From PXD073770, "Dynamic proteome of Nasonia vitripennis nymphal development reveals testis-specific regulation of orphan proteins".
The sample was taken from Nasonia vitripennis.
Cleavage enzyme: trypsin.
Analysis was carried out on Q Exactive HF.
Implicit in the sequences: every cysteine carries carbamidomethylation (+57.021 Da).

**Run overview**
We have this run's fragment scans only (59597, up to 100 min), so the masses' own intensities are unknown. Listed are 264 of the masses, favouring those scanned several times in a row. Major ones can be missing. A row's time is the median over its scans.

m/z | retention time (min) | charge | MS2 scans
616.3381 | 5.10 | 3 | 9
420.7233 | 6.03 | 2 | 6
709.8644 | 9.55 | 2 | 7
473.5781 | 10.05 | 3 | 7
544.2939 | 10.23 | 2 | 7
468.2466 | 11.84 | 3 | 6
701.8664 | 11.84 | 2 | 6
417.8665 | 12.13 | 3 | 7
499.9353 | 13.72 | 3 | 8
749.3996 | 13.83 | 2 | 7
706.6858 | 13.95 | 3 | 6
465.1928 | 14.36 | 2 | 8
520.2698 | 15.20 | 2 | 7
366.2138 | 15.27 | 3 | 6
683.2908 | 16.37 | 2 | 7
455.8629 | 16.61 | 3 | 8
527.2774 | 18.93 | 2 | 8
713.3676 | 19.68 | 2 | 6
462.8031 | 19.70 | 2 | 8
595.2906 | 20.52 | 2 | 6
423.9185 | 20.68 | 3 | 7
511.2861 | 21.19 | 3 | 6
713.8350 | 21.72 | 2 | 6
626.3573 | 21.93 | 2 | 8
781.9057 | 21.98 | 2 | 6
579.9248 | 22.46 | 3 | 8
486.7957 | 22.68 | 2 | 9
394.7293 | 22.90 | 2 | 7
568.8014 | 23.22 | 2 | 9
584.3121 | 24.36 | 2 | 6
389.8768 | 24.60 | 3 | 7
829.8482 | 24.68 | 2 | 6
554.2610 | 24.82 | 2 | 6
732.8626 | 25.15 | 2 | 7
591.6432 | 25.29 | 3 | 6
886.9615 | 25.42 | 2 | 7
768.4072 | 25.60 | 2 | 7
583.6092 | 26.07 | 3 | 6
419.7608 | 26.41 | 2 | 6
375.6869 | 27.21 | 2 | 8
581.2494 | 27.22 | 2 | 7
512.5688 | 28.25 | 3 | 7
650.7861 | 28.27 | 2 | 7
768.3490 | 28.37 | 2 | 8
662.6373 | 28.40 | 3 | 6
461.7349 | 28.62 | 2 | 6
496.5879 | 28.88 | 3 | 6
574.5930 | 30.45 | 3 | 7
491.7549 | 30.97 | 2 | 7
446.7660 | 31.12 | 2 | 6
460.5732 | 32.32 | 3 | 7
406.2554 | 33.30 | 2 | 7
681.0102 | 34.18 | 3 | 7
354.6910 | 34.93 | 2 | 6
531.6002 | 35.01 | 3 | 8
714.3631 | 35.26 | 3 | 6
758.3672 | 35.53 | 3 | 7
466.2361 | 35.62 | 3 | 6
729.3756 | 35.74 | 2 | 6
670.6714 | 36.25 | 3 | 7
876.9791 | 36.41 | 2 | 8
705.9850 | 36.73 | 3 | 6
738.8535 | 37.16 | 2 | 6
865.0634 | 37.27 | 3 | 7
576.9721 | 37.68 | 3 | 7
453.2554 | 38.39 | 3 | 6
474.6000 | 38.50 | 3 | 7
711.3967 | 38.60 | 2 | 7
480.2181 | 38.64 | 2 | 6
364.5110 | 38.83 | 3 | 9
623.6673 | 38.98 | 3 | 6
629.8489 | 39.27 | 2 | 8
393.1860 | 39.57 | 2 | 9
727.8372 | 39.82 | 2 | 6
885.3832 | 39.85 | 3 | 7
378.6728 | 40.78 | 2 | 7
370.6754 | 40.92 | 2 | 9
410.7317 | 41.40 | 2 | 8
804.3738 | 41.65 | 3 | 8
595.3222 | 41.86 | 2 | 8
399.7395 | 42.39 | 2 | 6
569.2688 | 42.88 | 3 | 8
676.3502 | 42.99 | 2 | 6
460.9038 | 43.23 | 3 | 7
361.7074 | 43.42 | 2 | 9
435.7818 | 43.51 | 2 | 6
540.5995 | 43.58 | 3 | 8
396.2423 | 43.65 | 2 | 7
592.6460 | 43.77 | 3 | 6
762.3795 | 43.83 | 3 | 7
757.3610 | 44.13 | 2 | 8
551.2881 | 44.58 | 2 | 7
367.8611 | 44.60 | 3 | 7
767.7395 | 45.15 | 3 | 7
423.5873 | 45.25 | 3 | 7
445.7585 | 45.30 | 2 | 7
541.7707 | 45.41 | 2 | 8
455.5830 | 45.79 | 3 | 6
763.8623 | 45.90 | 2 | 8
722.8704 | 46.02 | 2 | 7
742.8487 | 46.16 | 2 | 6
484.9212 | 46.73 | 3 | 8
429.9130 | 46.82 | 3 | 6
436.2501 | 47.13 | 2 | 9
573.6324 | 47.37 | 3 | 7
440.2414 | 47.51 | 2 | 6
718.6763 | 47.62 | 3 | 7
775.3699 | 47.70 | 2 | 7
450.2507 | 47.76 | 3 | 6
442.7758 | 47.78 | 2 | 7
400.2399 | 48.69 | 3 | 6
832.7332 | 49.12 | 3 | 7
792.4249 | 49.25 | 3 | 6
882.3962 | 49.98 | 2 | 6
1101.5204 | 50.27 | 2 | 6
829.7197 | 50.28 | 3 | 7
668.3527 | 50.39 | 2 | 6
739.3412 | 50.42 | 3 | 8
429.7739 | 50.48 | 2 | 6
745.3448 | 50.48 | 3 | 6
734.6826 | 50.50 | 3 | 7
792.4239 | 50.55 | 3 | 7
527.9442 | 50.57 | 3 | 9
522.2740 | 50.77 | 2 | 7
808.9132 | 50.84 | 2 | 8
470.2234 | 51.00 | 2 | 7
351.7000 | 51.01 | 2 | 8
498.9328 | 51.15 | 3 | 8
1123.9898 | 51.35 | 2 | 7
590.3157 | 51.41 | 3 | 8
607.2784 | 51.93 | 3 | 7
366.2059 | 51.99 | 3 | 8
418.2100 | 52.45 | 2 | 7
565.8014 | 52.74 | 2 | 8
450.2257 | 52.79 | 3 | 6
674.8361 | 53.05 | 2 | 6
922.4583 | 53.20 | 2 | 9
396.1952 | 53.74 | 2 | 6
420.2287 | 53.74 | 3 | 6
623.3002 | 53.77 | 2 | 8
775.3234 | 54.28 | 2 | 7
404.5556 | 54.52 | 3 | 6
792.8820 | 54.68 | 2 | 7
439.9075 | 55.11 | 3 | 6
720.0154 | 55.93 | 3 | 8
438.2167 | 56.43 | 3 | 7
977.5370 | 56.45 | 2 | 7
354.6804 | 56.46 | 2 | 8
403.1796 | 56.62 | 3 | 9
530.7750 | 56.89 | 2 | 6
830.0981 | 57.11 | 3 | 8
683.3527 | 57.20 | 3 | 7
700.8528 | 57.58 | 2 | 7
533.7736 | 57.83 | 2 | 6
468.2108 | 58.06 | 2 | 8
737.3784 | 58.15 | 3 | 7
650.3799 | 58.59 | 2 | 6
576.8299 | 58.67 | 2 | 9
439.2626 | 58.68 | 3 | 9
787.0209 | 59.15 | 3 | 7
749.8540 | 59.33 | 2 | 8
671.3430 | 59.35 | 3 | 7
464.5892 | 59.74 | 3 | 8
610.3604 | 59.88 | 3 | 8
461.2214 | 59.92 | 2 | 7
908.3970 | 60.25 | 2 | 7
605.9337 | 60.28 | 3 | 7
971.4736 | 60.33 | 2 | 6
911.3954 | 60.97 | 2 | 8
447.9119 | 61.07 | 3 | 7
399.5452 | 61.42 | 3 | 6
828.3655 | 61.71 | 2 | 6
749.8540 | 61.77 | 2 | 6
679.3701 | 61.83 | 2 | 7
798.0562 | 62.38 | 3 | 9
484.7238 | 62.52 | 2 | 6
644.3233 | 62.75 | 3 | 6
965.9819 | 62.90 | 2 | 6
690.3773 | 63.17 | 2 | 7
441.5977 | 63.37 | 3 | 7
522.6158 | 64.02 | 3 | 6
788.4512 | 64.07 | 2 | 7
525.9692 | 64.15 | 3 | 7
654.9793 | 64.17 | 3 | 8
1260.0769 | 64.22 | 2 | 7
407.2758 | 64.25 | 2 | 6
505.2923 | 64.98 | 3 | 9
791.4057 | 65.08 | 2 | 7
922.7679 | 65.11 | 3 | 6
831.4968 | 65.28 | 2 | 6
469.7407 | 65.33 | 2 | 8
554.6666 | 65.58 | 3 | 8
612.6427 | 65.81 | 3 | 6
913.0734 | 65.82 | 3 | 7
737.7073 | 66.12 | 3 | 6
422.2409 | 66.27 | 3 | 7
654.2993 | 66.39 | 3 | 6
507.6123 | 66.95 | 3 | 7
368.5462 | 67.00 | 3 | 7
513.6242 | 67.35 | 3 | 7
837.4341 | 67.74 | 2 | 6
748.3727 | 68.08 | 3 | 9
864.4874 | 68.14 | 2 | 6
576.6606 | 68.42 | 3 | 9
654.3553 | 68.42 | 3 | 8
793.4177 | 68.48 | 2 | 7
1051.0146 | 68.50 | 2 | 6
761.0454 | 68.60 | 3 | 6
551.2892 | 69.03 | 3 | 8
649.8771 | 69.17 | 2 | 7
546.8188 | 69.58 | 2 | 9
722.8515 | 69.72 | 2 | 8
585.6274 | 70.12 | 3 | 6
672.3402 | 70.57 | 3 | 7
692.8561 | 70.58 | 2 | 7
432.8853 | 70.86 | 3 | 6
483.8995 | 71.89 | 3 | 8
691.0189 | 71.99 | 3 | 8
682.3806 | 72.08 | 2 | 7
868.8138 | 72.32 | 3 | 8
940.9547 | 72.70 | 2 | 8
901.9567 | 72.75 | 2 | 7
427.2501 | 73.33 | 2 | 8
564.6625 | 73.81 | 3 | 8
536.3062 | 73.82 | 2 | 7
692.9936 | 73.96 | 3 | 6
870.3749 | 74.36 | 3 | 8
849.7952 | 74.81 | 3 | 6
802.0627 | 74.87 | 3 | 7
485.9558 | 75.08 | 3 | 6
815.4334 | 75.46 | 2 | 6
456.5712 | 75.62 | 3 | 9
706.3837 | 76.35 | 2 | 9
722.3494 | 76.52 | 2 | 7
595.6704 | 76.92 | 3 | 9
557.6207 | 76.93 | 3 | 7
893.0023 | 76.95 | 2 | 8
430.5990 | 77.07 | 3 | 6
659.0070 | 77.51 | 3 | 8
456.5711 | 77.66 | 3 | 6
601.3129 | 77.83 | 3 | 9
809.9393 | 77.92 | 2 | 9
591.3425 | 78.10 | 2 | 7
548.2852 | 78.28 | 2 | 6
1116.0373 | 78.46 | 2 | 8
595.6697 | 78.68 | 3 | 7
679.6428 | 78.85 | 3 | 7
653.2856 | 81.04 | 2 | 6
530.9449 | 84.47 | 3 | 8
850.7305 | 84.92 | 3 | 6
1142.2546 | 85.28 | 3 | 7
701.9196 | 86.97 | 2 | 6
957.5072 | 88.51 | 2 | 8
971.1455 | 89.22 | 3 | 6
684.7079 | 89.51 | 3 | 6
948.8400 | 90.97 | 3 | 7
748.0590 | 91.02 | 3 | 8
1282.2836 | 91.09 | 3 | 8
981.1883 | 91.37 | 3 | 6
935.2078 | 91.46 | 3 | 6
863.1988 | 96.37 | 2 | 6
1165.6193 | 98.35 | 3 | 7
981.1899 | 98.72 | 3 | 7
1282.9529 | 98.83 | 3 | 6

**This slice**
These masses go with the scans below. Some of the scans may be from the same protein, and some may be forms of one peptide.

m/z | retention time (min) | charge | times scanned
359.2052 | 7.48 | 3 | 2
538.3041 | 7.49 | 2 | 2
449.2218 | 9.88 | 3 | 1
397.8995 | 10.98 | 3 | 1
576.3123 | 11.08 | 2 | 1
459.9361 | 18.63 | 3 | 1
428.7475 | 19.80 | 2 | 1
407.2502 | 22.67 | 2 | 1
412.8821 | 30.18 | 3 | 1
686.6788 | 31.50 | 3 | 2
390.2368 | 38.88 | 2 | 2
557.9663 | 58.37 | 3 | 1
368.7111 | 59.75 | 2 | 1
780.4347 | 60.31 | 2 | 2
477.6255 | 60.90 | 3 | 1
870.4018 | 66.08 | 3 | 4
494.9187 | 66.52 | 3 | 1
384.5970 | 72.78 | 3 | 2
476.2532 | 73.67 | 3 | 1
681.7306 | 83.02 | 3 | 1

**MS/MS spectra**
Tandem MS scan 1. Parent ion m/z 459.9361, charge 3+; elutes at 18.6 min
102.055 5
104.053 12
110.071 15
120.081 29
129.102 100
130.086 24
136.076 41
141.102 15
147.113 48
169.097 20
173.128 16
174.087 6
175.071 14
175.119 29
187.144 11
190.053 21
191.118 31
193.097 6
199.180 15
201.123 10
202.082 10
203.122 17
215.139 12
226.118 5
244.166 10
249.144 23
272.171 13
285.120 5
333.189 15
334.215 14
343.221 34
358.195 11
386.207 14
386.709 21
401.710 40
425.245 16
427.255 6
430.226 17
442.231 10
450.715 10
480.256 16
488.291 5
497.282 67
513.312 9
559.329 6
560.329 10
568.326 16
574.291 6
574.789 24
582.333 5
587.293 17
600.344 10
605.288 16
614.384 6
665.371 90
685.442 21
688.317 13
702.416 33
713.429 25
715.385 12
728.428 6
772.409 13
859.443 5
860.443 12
Best match: RKVESLPAPQPR (99%)
Assignments:
| m/z | ion |
|---|---|
| 102.06 | Imm-E |
| 175.12 | y1 |
| 249.14 | y4++ |
| 272.17 | y2 |
| 333.19 | y6++ |
| 480.26 | y4-NH3 |
| 497.28 | y4 |
| 513.31 | b4 |
| 582.33 | b5-H2O |
| 600.34 | b5 |
| 665.37 | y6 |
| 713.43 | b6 |

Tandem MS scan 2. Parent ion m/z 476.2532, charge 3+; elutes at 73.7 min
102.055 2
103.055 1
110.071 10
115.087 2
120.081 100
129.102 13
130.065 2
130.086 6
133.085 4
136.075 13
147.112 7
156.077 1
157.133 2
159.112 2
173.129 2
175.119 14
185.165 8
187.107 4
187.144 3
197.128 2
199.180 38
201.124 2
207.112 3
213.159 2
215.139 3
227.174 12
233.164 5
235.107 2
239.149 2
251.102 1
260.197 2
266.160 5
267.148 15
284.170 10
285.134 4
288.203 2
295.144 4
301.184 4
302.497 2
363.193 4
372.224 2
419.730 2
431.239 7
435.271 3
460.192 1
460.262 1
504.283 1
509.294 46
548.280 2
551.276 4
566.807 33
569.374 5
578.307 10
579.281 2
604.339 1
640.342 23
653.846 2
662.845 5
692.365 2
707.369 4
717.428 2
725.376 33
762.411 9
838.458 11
Best match: FFDVRPTEFLR (99%)
Assignments:
| m/z | ion |
|---|---|
| 102.06 | Imm-E |
| 120.08 | Imm-F |
| 175.12 | y1 |
| 267.15 | a2 |
| 288.20 | y2 |
| 295.14 | b2 |
| 435.27 | y3 |
| 509.29 | y8++ |
| 566.81 | y9++ |
| 640.34 | y10++ |
| 762.41 | y6 |
Probably mixed in: ILFFFHK/2 at m/z 476.27, with y1 147.11, b2 227.17, y2 284.17, y3 431.24, y4 578.31, y5 725.38, y6 838.46

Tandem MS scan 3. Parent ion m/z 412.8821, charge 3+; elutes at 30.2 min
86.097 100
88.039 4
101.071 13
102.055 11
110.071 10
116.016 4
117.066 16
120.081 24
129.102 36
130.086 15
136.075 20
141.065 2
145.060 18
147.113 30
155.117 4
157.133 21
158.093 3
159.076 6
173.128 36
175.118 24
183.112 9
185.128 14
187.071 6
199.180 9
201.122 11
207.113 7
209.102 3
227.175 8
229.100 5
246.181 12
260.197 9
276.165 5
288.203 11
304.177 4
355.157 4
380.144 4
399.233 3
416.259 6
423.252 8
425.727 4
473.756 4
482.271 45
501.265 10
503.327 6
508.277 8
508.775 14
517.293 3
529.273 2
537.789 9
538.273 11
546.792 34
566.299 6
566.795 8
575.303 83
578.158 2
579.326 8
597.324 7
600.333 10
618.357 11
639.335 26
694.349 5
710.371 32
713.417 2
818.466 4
Best match: SGELRDYQIR (99%)
Assignments:
| m/z | ion |
|---|---|
| 86.10 | Imm-L/I |
| 88.04 | Imm-D |
| 101.07 | Imm-Q |
| 102.06 | Imm-E |
| 117.07 | a2 |
| 136.08 | Imm-Y |
| 145.06 | b2 |
| 158.09 | y1-NH3 |
| 159.08 | GE-CO internal |
| 175.12 | y1 |
| 187.07 | GE internal |
| 288.20 | y2 |
| 399.23 | y3-NH3 |
| 416.26 | y3 |
| 425.73 | y6++ |
| 473.76 | y7-NH3++ |
| 482.27 | y7++ |
| 537.79 | y8-H2O++ |
| 546.79 | y8++ |
| 566.30 | y9-H2O++ |
| 566.80 | y9-NH3++ |
| 575.30 | y9++ |
| 579.33 | y4 |
| 694.35 | y5 |

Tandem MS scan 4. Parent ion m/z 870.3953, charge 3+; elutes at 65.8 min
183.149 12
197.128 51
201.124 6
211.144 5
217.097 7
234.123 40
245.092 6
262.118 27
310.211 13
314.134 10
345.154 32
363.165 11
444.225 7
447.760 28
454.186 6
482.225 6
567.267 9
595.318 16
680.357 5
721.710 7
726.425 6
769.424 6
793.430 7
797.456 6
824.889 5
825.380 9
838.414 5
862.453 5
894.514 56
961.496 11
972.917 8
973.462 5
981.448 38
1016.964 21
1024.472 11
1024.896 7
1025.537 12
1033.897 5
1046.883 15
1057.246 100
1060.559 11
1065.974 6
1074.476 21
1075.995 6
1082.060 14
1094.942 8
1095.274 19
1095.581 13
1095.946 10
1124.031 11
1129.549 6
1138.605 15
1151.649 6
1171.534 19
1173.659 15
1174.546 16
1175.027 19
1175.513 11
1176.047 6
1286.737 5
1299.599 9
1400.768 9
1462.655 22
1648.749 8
Best match: NFTVDAPTDSVYQFEGQDYREK (99%)
Assignments:
| m/z | ion |
|---|---|
| 234.12 | a2 |
| 245.09 | b2-NH3 |
| 262.12 | b2 |
| 314.13 | PTD internal |
| 345.15 | b3-H2O |
| 363.17 | b3 |
| 444.23 | b4-H2O |
| 595.32 | y4 |
| 824.89 | y13++ |
| 838.41 | y6 |
| 972.92 | y16-NH3++ |
| 981.45 | y16++ |
| 1016.96 | y17++ |
| 1024.47 | y8 |
| 1065.97 | y18-NH3++ |
| 1074.48 | y18++ |
| 1124.03 | y19++ |
| 1171.53 | y9 |
| 1174.55 | y20++ |
| 1299.60 | y10 |
| 1462.66 | y11 |
| 1648.75 | y13 |

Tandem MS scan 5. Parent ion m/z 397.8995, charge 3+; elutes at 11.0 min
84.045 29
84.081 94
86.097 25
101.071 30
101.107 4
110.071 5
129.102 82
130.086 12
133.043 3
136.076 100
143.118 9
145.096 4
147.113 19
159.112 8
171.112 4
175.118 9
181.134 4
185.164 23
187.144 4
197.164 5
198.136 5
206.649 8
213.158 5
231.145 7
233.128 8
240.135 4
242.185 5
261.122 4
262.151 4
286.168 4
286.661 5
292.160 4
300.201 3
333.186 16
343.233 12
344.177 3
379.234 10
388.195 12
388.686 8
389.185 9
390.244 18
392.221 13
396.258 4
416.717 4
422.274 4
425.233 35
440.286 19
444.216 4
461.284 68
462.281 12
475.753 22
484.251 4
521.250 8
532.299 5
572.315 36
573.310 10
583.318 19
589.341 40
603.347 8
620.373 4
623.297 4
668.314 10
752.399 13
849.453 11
Best match: KLTPYQASRK (99%)
Assignments:
| m/z | ion |
|---|---|
| 84.05 | Imm-Q-NH3 |
| 84.08 | Imm-K-NH3 |
| 86.10 | Imm-L/I |
| 101.07 | Imm-Q |
| 101.11 | a1 |
| 129.10 | y1-H2O |
| 130.09 | y1-NH3 |
| 136.08 | Imm-Y |
| 147.11 | y1 |
| 231.15 | y4++ |
| 233.13 | PY-CO internal |
| 242.19 | b2 |
| 261.12 | PY internal |
| 286.17 | y5-H2O++ |
| 286.66 | y5-NH3++ |
| 343.23 | b3 |
| 390.24 | y3 |
| 392.22 | p-NH3+++ |
| 416.72 | y7-NH3++ |
| 422.27 | b4-H2O |
| 425.23 | y7++ |
| 440.29 | b4 |
| 461.28 | y4 |
| 475.75 | y8++ |
| 532.30 | y9++ |
| 572.32 | y5-NH3 |
| 589.34 | y5 |
| 603.35 | b5 |
| 752.40 | y6 |
| 849.45 | y7 |

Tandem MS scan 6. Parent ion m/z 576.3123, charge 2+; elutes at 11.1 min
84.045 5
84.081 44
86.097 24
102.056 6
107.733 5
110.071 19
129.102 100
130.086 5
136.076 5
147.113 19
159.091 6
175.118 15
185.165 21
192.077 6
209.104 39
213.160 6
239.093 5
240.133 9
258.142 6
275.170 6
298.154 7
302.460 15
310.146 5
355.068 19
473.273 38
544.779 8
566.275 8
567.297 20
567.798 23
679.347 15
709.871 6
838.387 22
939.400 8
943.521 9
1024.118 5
Best match: unassigned

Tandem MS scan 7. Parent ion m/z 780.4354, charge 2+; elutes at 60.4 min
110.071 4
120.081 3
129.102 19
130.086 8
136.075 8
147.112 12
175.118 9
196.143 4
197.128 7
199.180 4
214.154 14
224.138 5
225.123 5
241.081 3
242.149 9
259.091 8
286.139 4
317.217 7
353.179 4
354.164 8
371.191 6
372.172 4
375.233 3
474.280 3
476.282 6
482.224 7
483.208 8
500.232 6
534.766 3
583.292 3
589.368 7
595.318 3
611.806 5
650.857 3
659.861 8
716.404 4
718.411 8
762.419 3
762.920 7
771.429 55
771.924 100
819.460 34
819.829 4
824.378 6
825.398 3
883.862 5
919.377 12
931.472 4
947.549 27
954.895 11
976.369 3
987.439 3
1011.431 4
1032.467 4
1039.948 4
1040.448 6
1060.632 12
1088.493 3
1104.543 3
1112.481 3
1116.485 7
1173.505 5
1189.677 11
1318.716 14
Best match: QLEELKTELTSLR (99%)
Assignments:
| m/z | ion |
|---|---|
| 175.12 | y1 |
| 214.15 | a2 |
| 224.14 | b2-H2O |
| 225.12 | b2-NH3 |
| 241.08 | EE-H2O internal |
| 242.15 | b2 |
| 259.09 | EE internal |
| 353.18 | b3-H2O |
| 354.16 | b3-NH3 |
| 371.19 | b3 |
| 375.23 | y3 |
| 474.28 | y8++ |
| 476.28 | y4 |
| 482.22 | b4-H2O |
| 483.21 | b4-NH3 |
| 500.23 | b4 |
| 589.37 | y5 |
| 650.86 | y11-H2O++ |
| 659.86 | y11++ |
| 716.40 | y12++ |
| 718.41 | y6 |
| 771.43 | p-H2O++ |
| 771.92 | p-NH3++ |
| 819.46 | y7 |
| 947.55 | y8 |
| 1060.63 | y9 |
| 1189.68 | y10 |
| 1318.72 | y11 |

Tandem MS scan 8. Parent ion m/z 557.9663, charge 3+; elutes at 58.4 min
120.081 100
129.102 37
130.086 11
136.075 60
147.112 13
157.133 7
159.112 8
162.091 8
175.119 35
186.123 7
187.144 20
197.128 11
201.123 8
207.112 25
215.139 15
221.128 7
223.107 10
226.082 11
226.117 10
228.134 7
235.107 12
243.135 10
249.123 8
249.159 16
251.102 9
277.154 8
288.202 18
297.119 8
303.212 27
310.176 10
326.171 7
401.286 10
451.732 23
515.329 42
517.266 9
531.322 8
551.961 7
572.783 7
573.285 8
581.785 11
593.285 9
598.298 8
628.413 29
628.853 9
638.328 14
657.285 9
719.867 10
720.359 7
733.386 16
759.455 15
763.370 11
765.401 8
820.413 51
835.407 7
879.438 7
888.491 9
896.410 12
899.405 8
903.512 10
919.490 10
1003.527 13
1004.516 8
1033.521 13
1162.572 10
Best match: QNALNKDEMLNIIR (99%)
Assignments:
| m/z | ion |
|---|---|
| 175.12 | y1 |
| 226.08 | b2-NH3 |
| 288.20 | y2 |
| 297.12 | b3-NH3 |
| 401.29 | y3 |
| 515.33 | y4 |
| 551.96 | p-H2O+++ |
| 628.41 | y5 |
| 759.46 | y6 |
| 888.49 | y7 |
| 896.41 | b8-NH3 |
| 1003.53 | y8 |
Probably mixed in: FSYLENVSSDLDKR/3 at m/z 558.28, with b2 235.11, y2 303.21, y4 531.32, y6 733.39, y7 820.41, y9 1033.52, y10 1162.57

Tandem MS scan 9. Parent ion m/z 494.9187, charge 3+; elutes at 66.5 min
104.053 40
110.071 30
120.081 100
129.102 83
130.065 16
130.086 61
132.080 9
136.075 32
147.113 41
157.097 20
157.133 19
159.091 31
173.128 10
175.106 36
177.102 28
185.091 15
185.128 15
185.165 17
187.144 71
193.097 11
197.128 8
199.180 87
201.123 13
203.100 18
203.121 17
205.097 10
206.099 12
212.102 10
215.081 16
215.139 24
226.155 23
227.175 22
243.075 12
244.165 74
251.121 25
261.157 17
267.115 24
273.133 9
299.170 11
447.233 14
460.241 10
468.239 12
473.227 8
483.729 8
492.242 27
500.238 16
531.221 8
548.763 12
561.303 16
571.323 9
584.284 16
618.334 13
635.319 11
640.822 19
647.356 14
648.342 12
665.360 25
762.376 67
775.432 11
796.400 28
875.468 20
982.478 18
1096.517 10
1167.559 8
Best match: TTLANWMNEFKK (99%)
Assignments:
| m/z | ion |
|---|---|
| 104.05 | Imm-M |
| 120.08 | Imm-F |
| 129.10 | y1-H2O |
| 130.09 | y1-NH3 |
| 147.11 | y1 |
| 159.09 | Imm-W |
| 175.11 | a2 |
| 185.09 | b2-H2O |
| 203.10 | b2 |
| 299.17 | LAN internal |
| 548.76 | y8++ |
| 584.28 | y9++ |
| 640.82 | y10++ |
| 647.36 | y5-H2O |
| 665.36 | y5 |
| 796.40 | y6 |
| 982.48 | y7 |
| 1096.52 | y8 |
| 1167.56 | y9 |

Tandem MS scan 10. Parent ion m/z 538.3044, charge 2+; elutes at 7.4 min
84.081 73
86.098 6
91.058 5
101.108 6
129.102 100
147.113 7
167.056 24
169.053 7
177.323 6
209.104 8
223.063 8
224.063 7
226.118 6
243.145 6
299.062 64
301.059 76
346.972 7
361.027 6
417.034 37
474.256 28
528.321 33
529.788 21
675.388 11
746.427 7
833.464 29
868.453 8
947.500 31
Best match: KNSAFPQRK (99%)
Assignments:
| m/z | ion |
|---|---|
| 84.08 | Imm-K-NH3 |
| 101.11 | a1 |
| 129.10 | y1-H2O |
| 147.11 | y1 |
| 226.12 | b2-NH3 |
| 243.15 | b2 |
| 474.26 | y8++ |
| 528.32 | y4 |
| 529.79 | p-NH3++ |
| 675.39 | y5 |
| 746.43 | y6 |
| 833.46 | y7 |
| 947.50 | y8 |

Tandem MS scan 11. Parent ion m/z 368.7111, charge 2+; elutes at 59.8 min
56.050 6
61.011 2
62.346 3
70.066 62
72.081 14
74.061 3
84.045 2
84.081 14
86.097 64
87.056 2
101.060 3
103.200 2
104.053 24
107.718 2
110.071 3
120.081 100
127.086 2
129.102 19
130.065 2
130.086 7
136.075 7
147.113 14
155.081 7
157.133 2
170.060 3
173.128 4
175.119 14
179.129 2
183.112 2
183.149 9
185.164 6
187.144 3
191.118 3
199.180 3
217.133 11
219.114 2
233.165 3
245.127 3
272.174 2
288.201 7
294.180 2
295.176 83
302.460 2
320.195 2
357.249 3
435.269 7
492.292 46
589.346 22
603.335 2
Best match: unassigned

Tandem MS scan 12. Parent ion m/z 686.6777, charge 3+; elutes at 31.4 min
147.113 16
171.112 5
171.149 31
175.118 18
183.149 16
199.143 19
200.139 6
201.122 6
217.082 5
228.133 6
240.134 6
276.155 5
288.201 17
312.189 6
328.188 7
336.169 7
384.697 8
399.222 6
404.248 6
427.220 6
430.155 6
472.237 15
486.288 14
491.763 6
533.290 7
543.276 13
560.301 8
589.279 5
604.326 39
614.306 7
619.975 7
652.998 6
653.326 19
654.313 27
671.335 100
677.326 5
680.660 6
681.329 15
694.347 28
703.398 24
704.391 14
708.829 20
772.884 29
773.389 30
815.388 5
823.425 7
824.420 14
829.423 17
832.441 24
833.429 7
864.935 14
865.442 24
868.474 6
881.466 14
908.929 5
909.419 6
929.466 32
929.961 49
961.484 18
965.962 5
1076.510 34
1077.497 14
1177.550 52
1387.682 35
Best match: KIDDAQPLTDEEVAEKEK (99%)
Assignments:
| m/z | ion |
|---|---|
| 147.11 | y1 |
| 171.11 | VA internal |
| 217.08 | TD internal |
| 276.16 | y2 |
| 312.19 | PLT internal |
| 336.17 | b6++ |
| 384.70 | b7++ |
| 404.25 | y3 |
| 427.22 | PLTD internal |
| 430.16 | DDAQ internal |
| 472.24 | b4 |
| 491.76 | b9++ |
| 533.29 | y4 |
| 543.28 | b5 |
| 589.28 | y10++ |
| 604.33 | y5 |
| 653.33 | b6-H2O |
| 654.31 | b6-NH3 |
| 671.34 | b6 |
| 694.35 | y12++ |
| 703.40 | y6 |
| 832.44 | y7 |
| 881.47 | b8 |
| 908.93 | y16++ |
| 961.48 | y8 |
| 1076.51 | y9 |
| 1177.55 | y10 |
| 1387.68 | y12 |

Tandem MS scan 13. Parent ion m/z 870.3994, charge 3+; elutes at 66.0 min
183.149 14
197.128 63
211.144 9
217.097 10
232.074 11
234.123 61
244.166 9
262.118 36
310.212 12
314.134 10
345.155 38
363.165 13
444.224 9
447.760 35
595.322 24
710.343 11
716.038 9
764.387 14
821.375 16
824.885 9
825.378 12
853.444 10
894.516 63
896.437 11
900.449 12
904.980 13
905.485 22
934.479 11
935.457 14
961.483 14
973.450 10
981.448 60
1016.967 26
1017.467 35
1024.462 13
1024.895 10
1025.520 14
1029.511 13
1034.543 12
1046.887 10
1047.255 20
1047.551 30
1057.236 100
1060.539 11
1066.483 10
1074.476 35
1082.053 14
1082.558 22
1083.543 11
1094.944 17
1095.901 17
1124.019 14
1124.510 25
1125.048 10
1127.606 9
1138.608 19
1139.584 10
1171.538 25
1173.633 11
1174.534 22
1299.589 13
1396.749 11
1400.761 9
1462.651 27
Same precursor as scan 4 and at about the same time. Shared peaks include that scan's y10, y11, y13++, y16++, y17++, y18++, y19++ and y20++.
Best match: NFTVDAPTDSVYQFEGQDYREK (99%)
Assignments:
| m/z | ion |
|---|---|
| 234.12 | a2 |
| 262.12 | b2 |
| 314.13 | PTD internal |
| 345.16 | b3-H2O |
| 363.17 | b3 |
| 444.22 | b4-H2O |
| 595.32 | y4 |
| 710.34 | y5 |
| 821.38 | y6-NH3 |
| 824.89 | y13++ |
| 981.45 | y16++ |
| 1016.97 | y17++ |
| 1017.47 | y17++ isotope |
| 1024.46 | y8 |
| 1074.48 | y18++ |
| 1124.02 | y19++ |
| 1171.54 | y9 |
| 1174.53 | y20++ |
| 1299.59 | y10 |
| 1462.65 | y11 |

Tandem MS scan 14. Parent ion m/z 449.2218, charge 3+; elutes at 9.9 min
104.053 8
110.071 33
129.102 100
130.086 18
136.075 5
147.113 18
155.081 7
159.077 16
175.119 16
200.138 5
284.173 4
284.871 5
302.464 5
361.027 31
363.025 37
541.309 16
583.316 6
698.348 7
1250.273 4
Best match: no confident match

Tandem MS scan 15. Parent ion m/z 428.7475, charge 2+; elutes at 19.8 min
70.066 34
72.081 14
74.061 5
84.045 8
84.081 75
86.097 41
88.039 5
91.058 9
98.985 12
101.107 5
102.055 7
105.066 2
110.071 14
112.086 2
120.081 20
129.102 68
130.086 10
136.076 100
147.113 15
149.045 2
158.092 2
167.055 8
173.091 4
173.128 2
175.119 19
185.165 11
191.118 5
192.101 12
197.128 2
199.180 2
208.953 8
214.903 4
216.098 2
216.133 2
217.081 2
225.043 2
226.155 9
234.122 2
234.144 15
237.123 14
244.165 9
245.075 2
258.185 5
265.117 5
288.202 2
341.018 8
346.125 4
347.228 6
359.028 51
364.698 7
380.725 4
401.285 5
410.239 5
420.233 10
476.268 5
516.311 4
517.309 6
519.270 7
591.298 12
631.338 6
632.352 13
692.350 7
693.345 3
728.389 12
Best match: KPDDLIR (99%)
Assignments:
| m/z | ion |
|---|---|
| 70.07 | Imm-P |
| 84.08 | Imm-K-NH3 |
| 86.10 | Imm-L/I |
| 88.04 | Imm-D |
| 101.11 | a1 |
| 112.09 | Imm-R-NH3 |
| 158.09 | y1-NH3 |
| 175.12 | y1 |
| 226.16 | b2 |
| 288.20 | y2 |
| 364.70 | y6++ |
| 401.29 | y3 |
| 420.23 | p-NH3++ |
| 516.31 | y4 |
| 631.34 | y5 |
| 728.39 | y6 |

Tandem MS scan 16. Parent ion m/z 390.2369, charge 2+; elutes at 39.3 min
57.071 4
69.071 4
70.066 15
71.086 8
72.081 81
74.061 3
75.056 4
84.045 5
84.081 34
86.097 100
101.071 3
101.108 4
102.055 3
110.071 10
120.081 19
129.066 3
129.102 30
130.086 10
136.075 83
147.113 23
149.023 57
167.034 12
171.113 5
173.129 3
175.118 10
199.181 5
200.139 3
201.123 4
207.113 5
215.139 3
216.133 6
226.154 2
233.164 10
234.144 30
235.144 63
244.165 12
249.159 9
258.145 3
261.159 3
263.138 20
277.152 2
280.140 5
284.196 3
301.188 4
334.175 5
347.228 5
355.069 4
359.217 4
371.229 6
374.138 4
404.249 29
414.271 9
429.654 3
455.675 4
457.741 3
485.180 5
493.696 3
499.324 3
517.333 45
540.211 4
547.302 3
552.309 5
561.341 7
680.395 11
Best match: VYIGLSK (99%)
Assignments:
| m/z | ion |
|---|---|
| 72.08 | Imm-V |
| 84.08 | Imm-K-NH3 |
| 86.10 | Imm-L/I |
| 101.11 | Imm-K |
| 129.10 | y1-H2O |
| 130.09 | y1-NH3 |
| 136.08 | Imm-Y |
| 147.11 | y1 |
| 171.11 | IG internal |
| 173.13 | LS-CO internal |
| 201.12 | LS internal |
| 216.13 | y2-H2O |
| 234.14 | y2 |
| 235.14 | a2 |
| 249.16 | YI-CO internal |
| 258.15 | GLS internal |
| 263.14 | b2 |
| 277.15 | YI internal |
| 284.20 | IGL internal |
| 334.18 | YIG internal |
| 347.23 | y3 |
| 371.23 | IGLS internal |
| 404.25 | y4 |
| 499.32 | y5-H2O |
| 517.33 | y5 |
| 680.40 | y6 |

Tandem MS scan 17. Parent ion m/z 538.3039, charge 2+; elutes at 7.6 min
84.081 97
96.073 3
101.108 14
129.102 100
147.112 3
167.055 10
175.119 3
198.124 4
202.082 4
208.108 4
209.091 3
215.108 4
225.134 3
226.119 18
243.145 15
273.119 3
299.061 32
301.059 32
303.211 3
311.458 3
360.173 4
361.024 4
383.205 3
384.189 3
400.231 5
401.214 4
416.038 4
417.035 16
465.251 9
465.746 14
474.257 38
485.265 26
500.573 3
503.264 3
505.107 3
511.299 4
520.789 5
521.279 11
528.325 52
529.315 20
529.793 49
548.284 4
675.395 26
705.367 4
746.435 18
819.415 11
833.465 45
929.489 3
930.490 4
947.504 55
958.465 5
The same precursor as scan 10 and at about the same time. The peaks in common include scan 10's b2, y1, y4, y5, y6, y7, y8 and y8++.
Best match: KNSAFPQRK (99%)
Assignments:
| m/z | ion |
|---|---|
| 84.08 | Imm-K-NH3 |
| 101.11 | a1 |
| 129.10 | y1-H2O |
| 147.11 | y1 |
| 202.08 | NS internal |
| 225.13 | b2-H2O |
| 226.12 | b2-NH3 |
| 243.15 | b2 |
| 273.12 | NSA internal |
| 303.21 | y2 |
| 383.21 | b4-H2O |
| 384.19 | b4-NH3 |
| 401.21 | b4 |
| 465.25 | b8++ |
| 465.75 | y8-NH3++ |
| 474.26 | y8++ |
| 511.30 | y4-NH3 |
| 528.33 | y4 |
| 529.79 | p-NH3++ |
| 548.28 | b5 |
| 675.40 | y5 |
| 746.44 | y6 |
| 833.47 | y7 |
| 929.49 | b8 |
| 930.49 | y8-NH3 |
| 947.50 | y8 |

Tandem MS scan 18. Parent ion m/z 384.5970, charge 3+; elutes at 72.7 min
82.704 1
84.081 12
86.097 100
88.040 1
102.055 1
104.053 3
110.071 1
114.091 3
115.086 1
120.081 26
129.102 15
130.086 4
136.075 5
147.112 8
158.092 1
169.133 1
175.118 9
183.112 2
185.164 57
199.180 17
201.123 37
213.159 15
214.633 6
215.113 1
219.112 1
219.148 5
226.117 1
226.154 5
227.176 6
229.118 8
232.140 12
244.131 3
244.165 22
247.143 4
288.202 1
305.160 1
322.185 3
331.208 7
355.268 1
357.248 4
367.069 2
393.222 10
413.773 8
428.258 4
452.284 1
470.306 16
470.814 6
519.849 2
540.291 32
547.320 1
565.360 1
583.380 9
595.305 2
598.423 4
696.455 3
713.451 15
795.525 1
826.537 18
Best match: LVILDKLLPK (99%)
Assignments:
| m/z | ion |
|---|---|
| 84.08 | Imm-K-NH3 |
| 86.10 | Imm-L/I |
| 88.04 | Imm-D |
| 129.10 | y1-H2O |
| 130.09 | y1-NH3 |
| 147.11 | y1 |
| 185.16 | a2 |
| 199.18 | IL-CO internal |
| 201.12 | LD-CO internal |
| 213.16 | b2 |
| 226.15 | y2-H2O |
| 227.18 | IL internal |
| 229.12 | LD internal |
| 244.17 | y2 |
| 355.27 | KLL internal |
| 357.25 | y3 |
| 413.77 | y7++ |
| 519.85 | y9++ |
| 598.42 | y5 |
| 713.45 | y6 |
| 795.53 | b7 |
| 826.54 | y7 |

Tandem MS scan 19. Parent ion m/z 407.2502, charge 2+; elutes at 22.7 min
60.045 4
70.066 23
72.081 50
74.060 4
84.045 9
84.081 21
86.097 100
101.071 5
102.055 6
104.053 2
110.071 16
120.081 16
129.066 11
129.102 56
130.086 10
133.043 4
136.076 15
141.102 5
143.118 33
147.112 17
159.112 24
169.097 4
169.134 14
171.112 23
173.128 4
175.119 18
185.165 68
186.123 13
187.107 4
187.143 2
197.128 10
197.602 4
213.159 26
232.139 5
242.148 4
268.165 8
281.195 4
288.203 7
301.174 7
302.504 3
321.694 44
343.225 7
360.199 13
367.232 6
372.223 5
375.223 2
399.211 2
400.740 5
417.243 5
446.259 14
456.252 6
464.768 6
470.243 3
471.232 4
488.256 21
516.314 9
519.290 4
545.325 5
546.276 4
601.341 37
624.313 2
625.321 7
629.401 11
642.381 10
Best match: LVIQQGR (99%)
Assignments:
| m/z | ion |
|---|---|
| 72.08 | Imm-V |
| 84.05 | Imm-Q-NH3 |
| 86.10 | Imm-L/I |
| 101.07 | Imm-Q |
| 175.12 | y1 |
| 185.17 | a2 |
| 213.16 | b2 |
| 232.14 | y2 |
| 301.17 | y5++ |
| 360.20 | y3 |
| 470.24 | y4-H2O |
| 471.23 | y4-NH3 |
| 488.26 | y4 |
| 601.34 | y5 |
Probably mixed in: VAPVAVEK/2 at m/z 406.75, with y1 147.11, b2 171.11, b3 268.17, b4 367.23, y3 375.22, y4 446.26, y5 545.33, y6 642.38

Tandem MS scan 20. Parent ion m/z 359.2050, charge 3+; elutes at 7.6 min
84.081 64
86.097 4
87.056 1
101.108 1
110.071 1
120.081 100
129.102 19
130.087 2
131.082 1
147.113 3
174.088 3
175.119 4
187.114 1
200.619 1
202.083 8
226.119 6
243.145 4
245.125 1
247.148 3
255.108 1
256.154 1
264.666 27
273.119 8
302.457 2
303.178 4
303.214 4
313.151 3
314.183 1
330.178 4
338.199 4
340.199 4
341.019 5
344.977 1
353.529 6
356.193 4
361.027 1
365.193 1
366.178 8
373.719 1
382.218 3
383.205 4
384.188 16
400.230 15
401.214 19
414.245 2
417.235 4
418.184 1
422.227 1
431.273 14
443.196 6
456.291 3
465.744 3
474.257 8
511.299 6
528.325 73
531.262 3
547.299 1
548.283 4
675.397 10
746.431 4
The same neutral mass as scan 17, in a different charge state and at about the same time. The peaks in common include scan 17's b4, b5, y1, y2, y4, y5, y6 and y8++.
Best match: KNSAFPQRK (99%)
Assignments:
| m/z | ion |
|---|---|
| 84.08 | Imm-K-NH3 |
| 87.06 | Imm-N |
| 101.11 | a1 |
| 120.08 | Imm-F |
| 129.10 | y1-H2O |
| 130.09 | y1-NH3 |
| 147.11 | y1 |
| 174.09 | NS-CO internal |
| 202.08 | NS internal |
| 226.12 | b2-NH3 |
| 243.15 | b2 |
| 255.11 | NSA-H2O internal |
| 256.15 | y4-NH3++ |
| 264.67 | y4++ |
| 273.12 | NSA internal |
| 303.21 | y2 |
| 313.15 | b3-NH3 |
| 330.18 | b3 |
| 338.20 | y5++ |
| 353.53 | p-NH3+++ |
| 373.72 | y6++ |
| 382.22 | PQR internal |
| 383.21 | b4-H2O |
| 384.19 | b4-NH3 |
| 401.21 | b4 |
| 414.25 | y3-NH3 |
| 417.24 | y7++ |
| 431.27 | y3 |
| 465.74 | y8-NH3++ |
| 474.26 | y8++ |
| 511.30 | y4-NH3 |
| 528.33 | y4 |
| 531.26 | b5-NH3 |
| 548.28 | b5 |
| 675.40 | y5 |
| 746.43 | y6 |

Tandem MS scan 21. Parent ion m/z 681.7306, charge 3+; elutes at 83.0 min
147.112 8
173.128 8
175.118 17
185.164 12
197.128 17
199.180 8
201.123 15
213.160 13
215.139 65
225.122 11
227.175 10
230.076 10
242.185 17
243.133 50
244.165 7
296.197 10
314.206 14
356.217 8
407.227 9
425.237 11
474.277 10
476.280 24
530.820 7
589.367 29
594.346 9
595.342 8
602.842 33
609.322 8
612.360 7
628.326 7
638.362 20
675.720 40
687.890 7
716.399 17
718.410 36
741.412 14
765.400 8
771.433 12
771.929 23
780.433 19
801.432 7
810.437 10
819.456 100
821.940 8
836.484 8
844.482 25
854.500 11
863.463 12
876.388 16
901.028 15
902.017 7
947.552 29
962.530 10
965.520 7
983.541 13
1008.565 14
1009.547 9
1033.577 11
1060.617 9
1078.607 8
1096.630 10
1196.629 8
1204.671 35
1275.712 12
Relative to scan 7, the neutral mass is about 483.31 Da heavier. Recurring here: scan 7's y4, y5, y6, y7, y8, y8++, y9 and y12++. Shifted by that mass: that scan's b3 to 854.50 (b7 here), b4 to 983.54 (b8 here).
Best match: ELLKQLEELKTELTSLR (99%)
Assignments:
| m/z | ion |
|---|---|
| 173.13 | SL-CO internal |
| 175.12 | y1 |
| 199.18 | LL-CO internal |
| 201.12 | SL internal |
| 215.14 | a2 |
| 225.12 | b2-H2O |
| 227.18 | LL internal |
| 242.19 | LK internal |
| 243.13 | b2 |
| 356.22 | b3 |
| 474.28 | y8++ |
| 476.28 | y4 |
| 530.82 | y9++ |
| 589.37 | y5 |
| 595.34 | y10++ |
| 612.36 | b5 |
| 675.72 | p-H2O+++ |
| 716.40 | y12++ |
| 718.41 | y6 |
| 771.43 | y13-H2O++ |
| 771.93 | y13-NH3++ |
| 780.43 | y13++ |
| 801.43 | y7-H2O |
| 819.46 | y7 |
| 836.48 | b7-H2O |
| 844.48 | y14++ |
| 854.50 | b7 |
| 901.03 | y15++ |
| 947.55 | y8 |
| 965.52 | b8-H2O |
| 983.54 | b8 |
| 1060.62 | y9 |
| 1078.61 | b9-H2O |
| 1096.63 | b9 |

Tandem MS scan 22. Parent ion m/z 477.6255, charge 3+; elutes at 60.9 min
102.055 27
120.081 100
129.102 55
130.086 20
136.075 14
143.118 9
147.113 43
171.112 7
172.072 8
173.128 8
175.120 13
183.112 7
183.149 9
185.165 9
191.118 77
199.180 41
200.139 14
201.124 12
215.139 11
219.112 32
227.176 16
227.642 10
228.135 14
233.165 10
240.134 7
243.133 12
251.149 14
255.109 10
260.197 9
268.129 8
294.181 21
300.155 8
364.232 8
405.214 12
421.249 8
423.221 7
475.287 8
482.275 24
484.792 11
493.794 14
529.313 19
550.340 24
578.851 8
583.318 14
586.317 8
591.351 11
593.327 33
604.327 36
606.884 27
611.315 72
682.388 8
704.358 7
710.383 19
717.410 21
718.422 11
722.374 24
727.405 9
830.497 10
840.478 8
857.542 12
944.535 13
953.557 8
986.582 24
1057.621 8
Best match: AFLIEEQKIVIK (99%)
Assignments:
| m/z | ion |
|---|---|
| 102.06 | Imm-E |
| 120.08 | Imm-F |
| 129.10 | y1-H2O |
| 130.09 | y1-NH3 |
| 147.11 | y1 |
| 191.12 | a2 |
| 219.11 | b2 |
| 260.20 | y2 |
| 484.79 | y8-H2O++ |
| 493.79 | y8++ |
| 550.34 | y9++ |
| 606.88 | y10++ |
| 857.54 | y7 |
| 986.58 | y8 |
Probably mixed in: DRPLEVEGLEFK/3 at m/z 477.92, with y2 294.18, y3 423.22, b4 482.28, y5 593.33, b5 611.32, b6 710.38, y6 722.37

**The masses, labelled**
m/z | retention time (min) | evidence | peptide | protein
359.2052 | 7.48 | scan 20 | KNSAFPQRK | Large ribosomal subunit protein uL29 (A0A7M7G4G3)
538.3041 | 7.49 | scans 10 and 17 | KNSAFPQRK | Large ribosomal subunit protein uL29 (A0A7M7G4G3)
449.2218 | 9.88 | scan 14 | unknown | -
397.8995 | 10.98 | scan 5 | KLTPYQASRK | Large ribosomal subunit protein uL29 (A0A7M7G4G3)
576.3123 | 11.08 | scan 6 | unknown | -
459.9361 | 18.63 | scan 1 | RKVESLPAPQPR | Chromatin-remodeling complex ATPase chain Iswi (A0A7M7T655)
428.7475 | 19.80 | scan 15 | KPDDLIR | Cytochrome P450 (A0A7M6UFX5)
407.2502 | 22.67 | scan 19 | LVIQQGR | Chromatin-remodeling complex ATPase chain Iswi (A0A7M7T655)
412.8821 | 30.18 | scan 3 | SGELRDYQIR | Chromatin-remodeling complex ATPase chain Iswi (A0A7M7T655)
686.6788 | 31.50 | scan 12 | KIDDAQPLTDEEVAEKEK | Chromatin-remodeling complex ATPase chain Iswi (A0A7M7T655)
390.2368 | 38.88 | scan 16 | VYIGLSK | Chromatin-remodeling complex ATPase chain Iswi (A0A7M7T655)
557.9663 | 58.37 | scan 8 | QNALNKDEMLNIIR | Chromatin-remodeling complex ATPase chain Iswi (A0A7M7T655)
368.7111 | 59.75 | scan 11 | unknown | -
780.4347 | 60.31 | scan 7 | QLEELKTELTSLR | Large ribosomal subunit protein uL29 (A0A7M7G4G3)
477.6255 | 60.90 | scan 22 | AFLIEEQKIVIK | Large ribosomal subunit protein eL34 (K7IPQ5)
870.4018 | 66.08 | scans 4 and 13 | NFTVDAPTDSVYQFEGQDYREK | Chromatin-remodeling complex ATPase chain Iswi (A0A7M7T655)
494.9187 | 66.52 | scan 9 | TTLANWMNEFKK | Chromatin-remodeling complex ATPase chain Iswi (A0A7M7T655)
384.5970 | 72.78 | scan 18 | LVILDKLLPK | Chromatin-remodeling complex ATPase chain Iswi (A0A7M7T655)
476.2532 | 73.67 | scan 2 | FFDVRPTEFLR | Cytochrome P450 (A0A7M6UFX5)
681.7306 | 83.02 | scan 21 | ELLKQLEELKTELTSLR | Large ribosomal subunit protein uL29 (A0A7M7G4G3)

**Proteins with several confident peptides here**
- Scans 1, 3, 4, 8, 9, 12, 13, 16, 18 and 19: 9 peptides of Chromatin-remodeling complex ATPase chain Iswi (A0A7M7T655). These scans cover residues 143-152, 205-216, 378-384, 451-460, 596-602, 608-621, 668-689, 788-805 and 1008-1019 of its 1023 residues.
- Scans 2 and 15: 2 peptides of Cytochrome P450 (100121139, A0A7M6UFX5). These scans cover residues 60-66 and 248-258 of its 509 residues.
- Scans 5, 7, 10, 17, 20 and 21: 4 peptides of Large ribosomal subunit protein uL29 (100121722, A0A7M7G4G3). These scans cover residues 16-32, 94-103 and 110-118 of its 123 residues.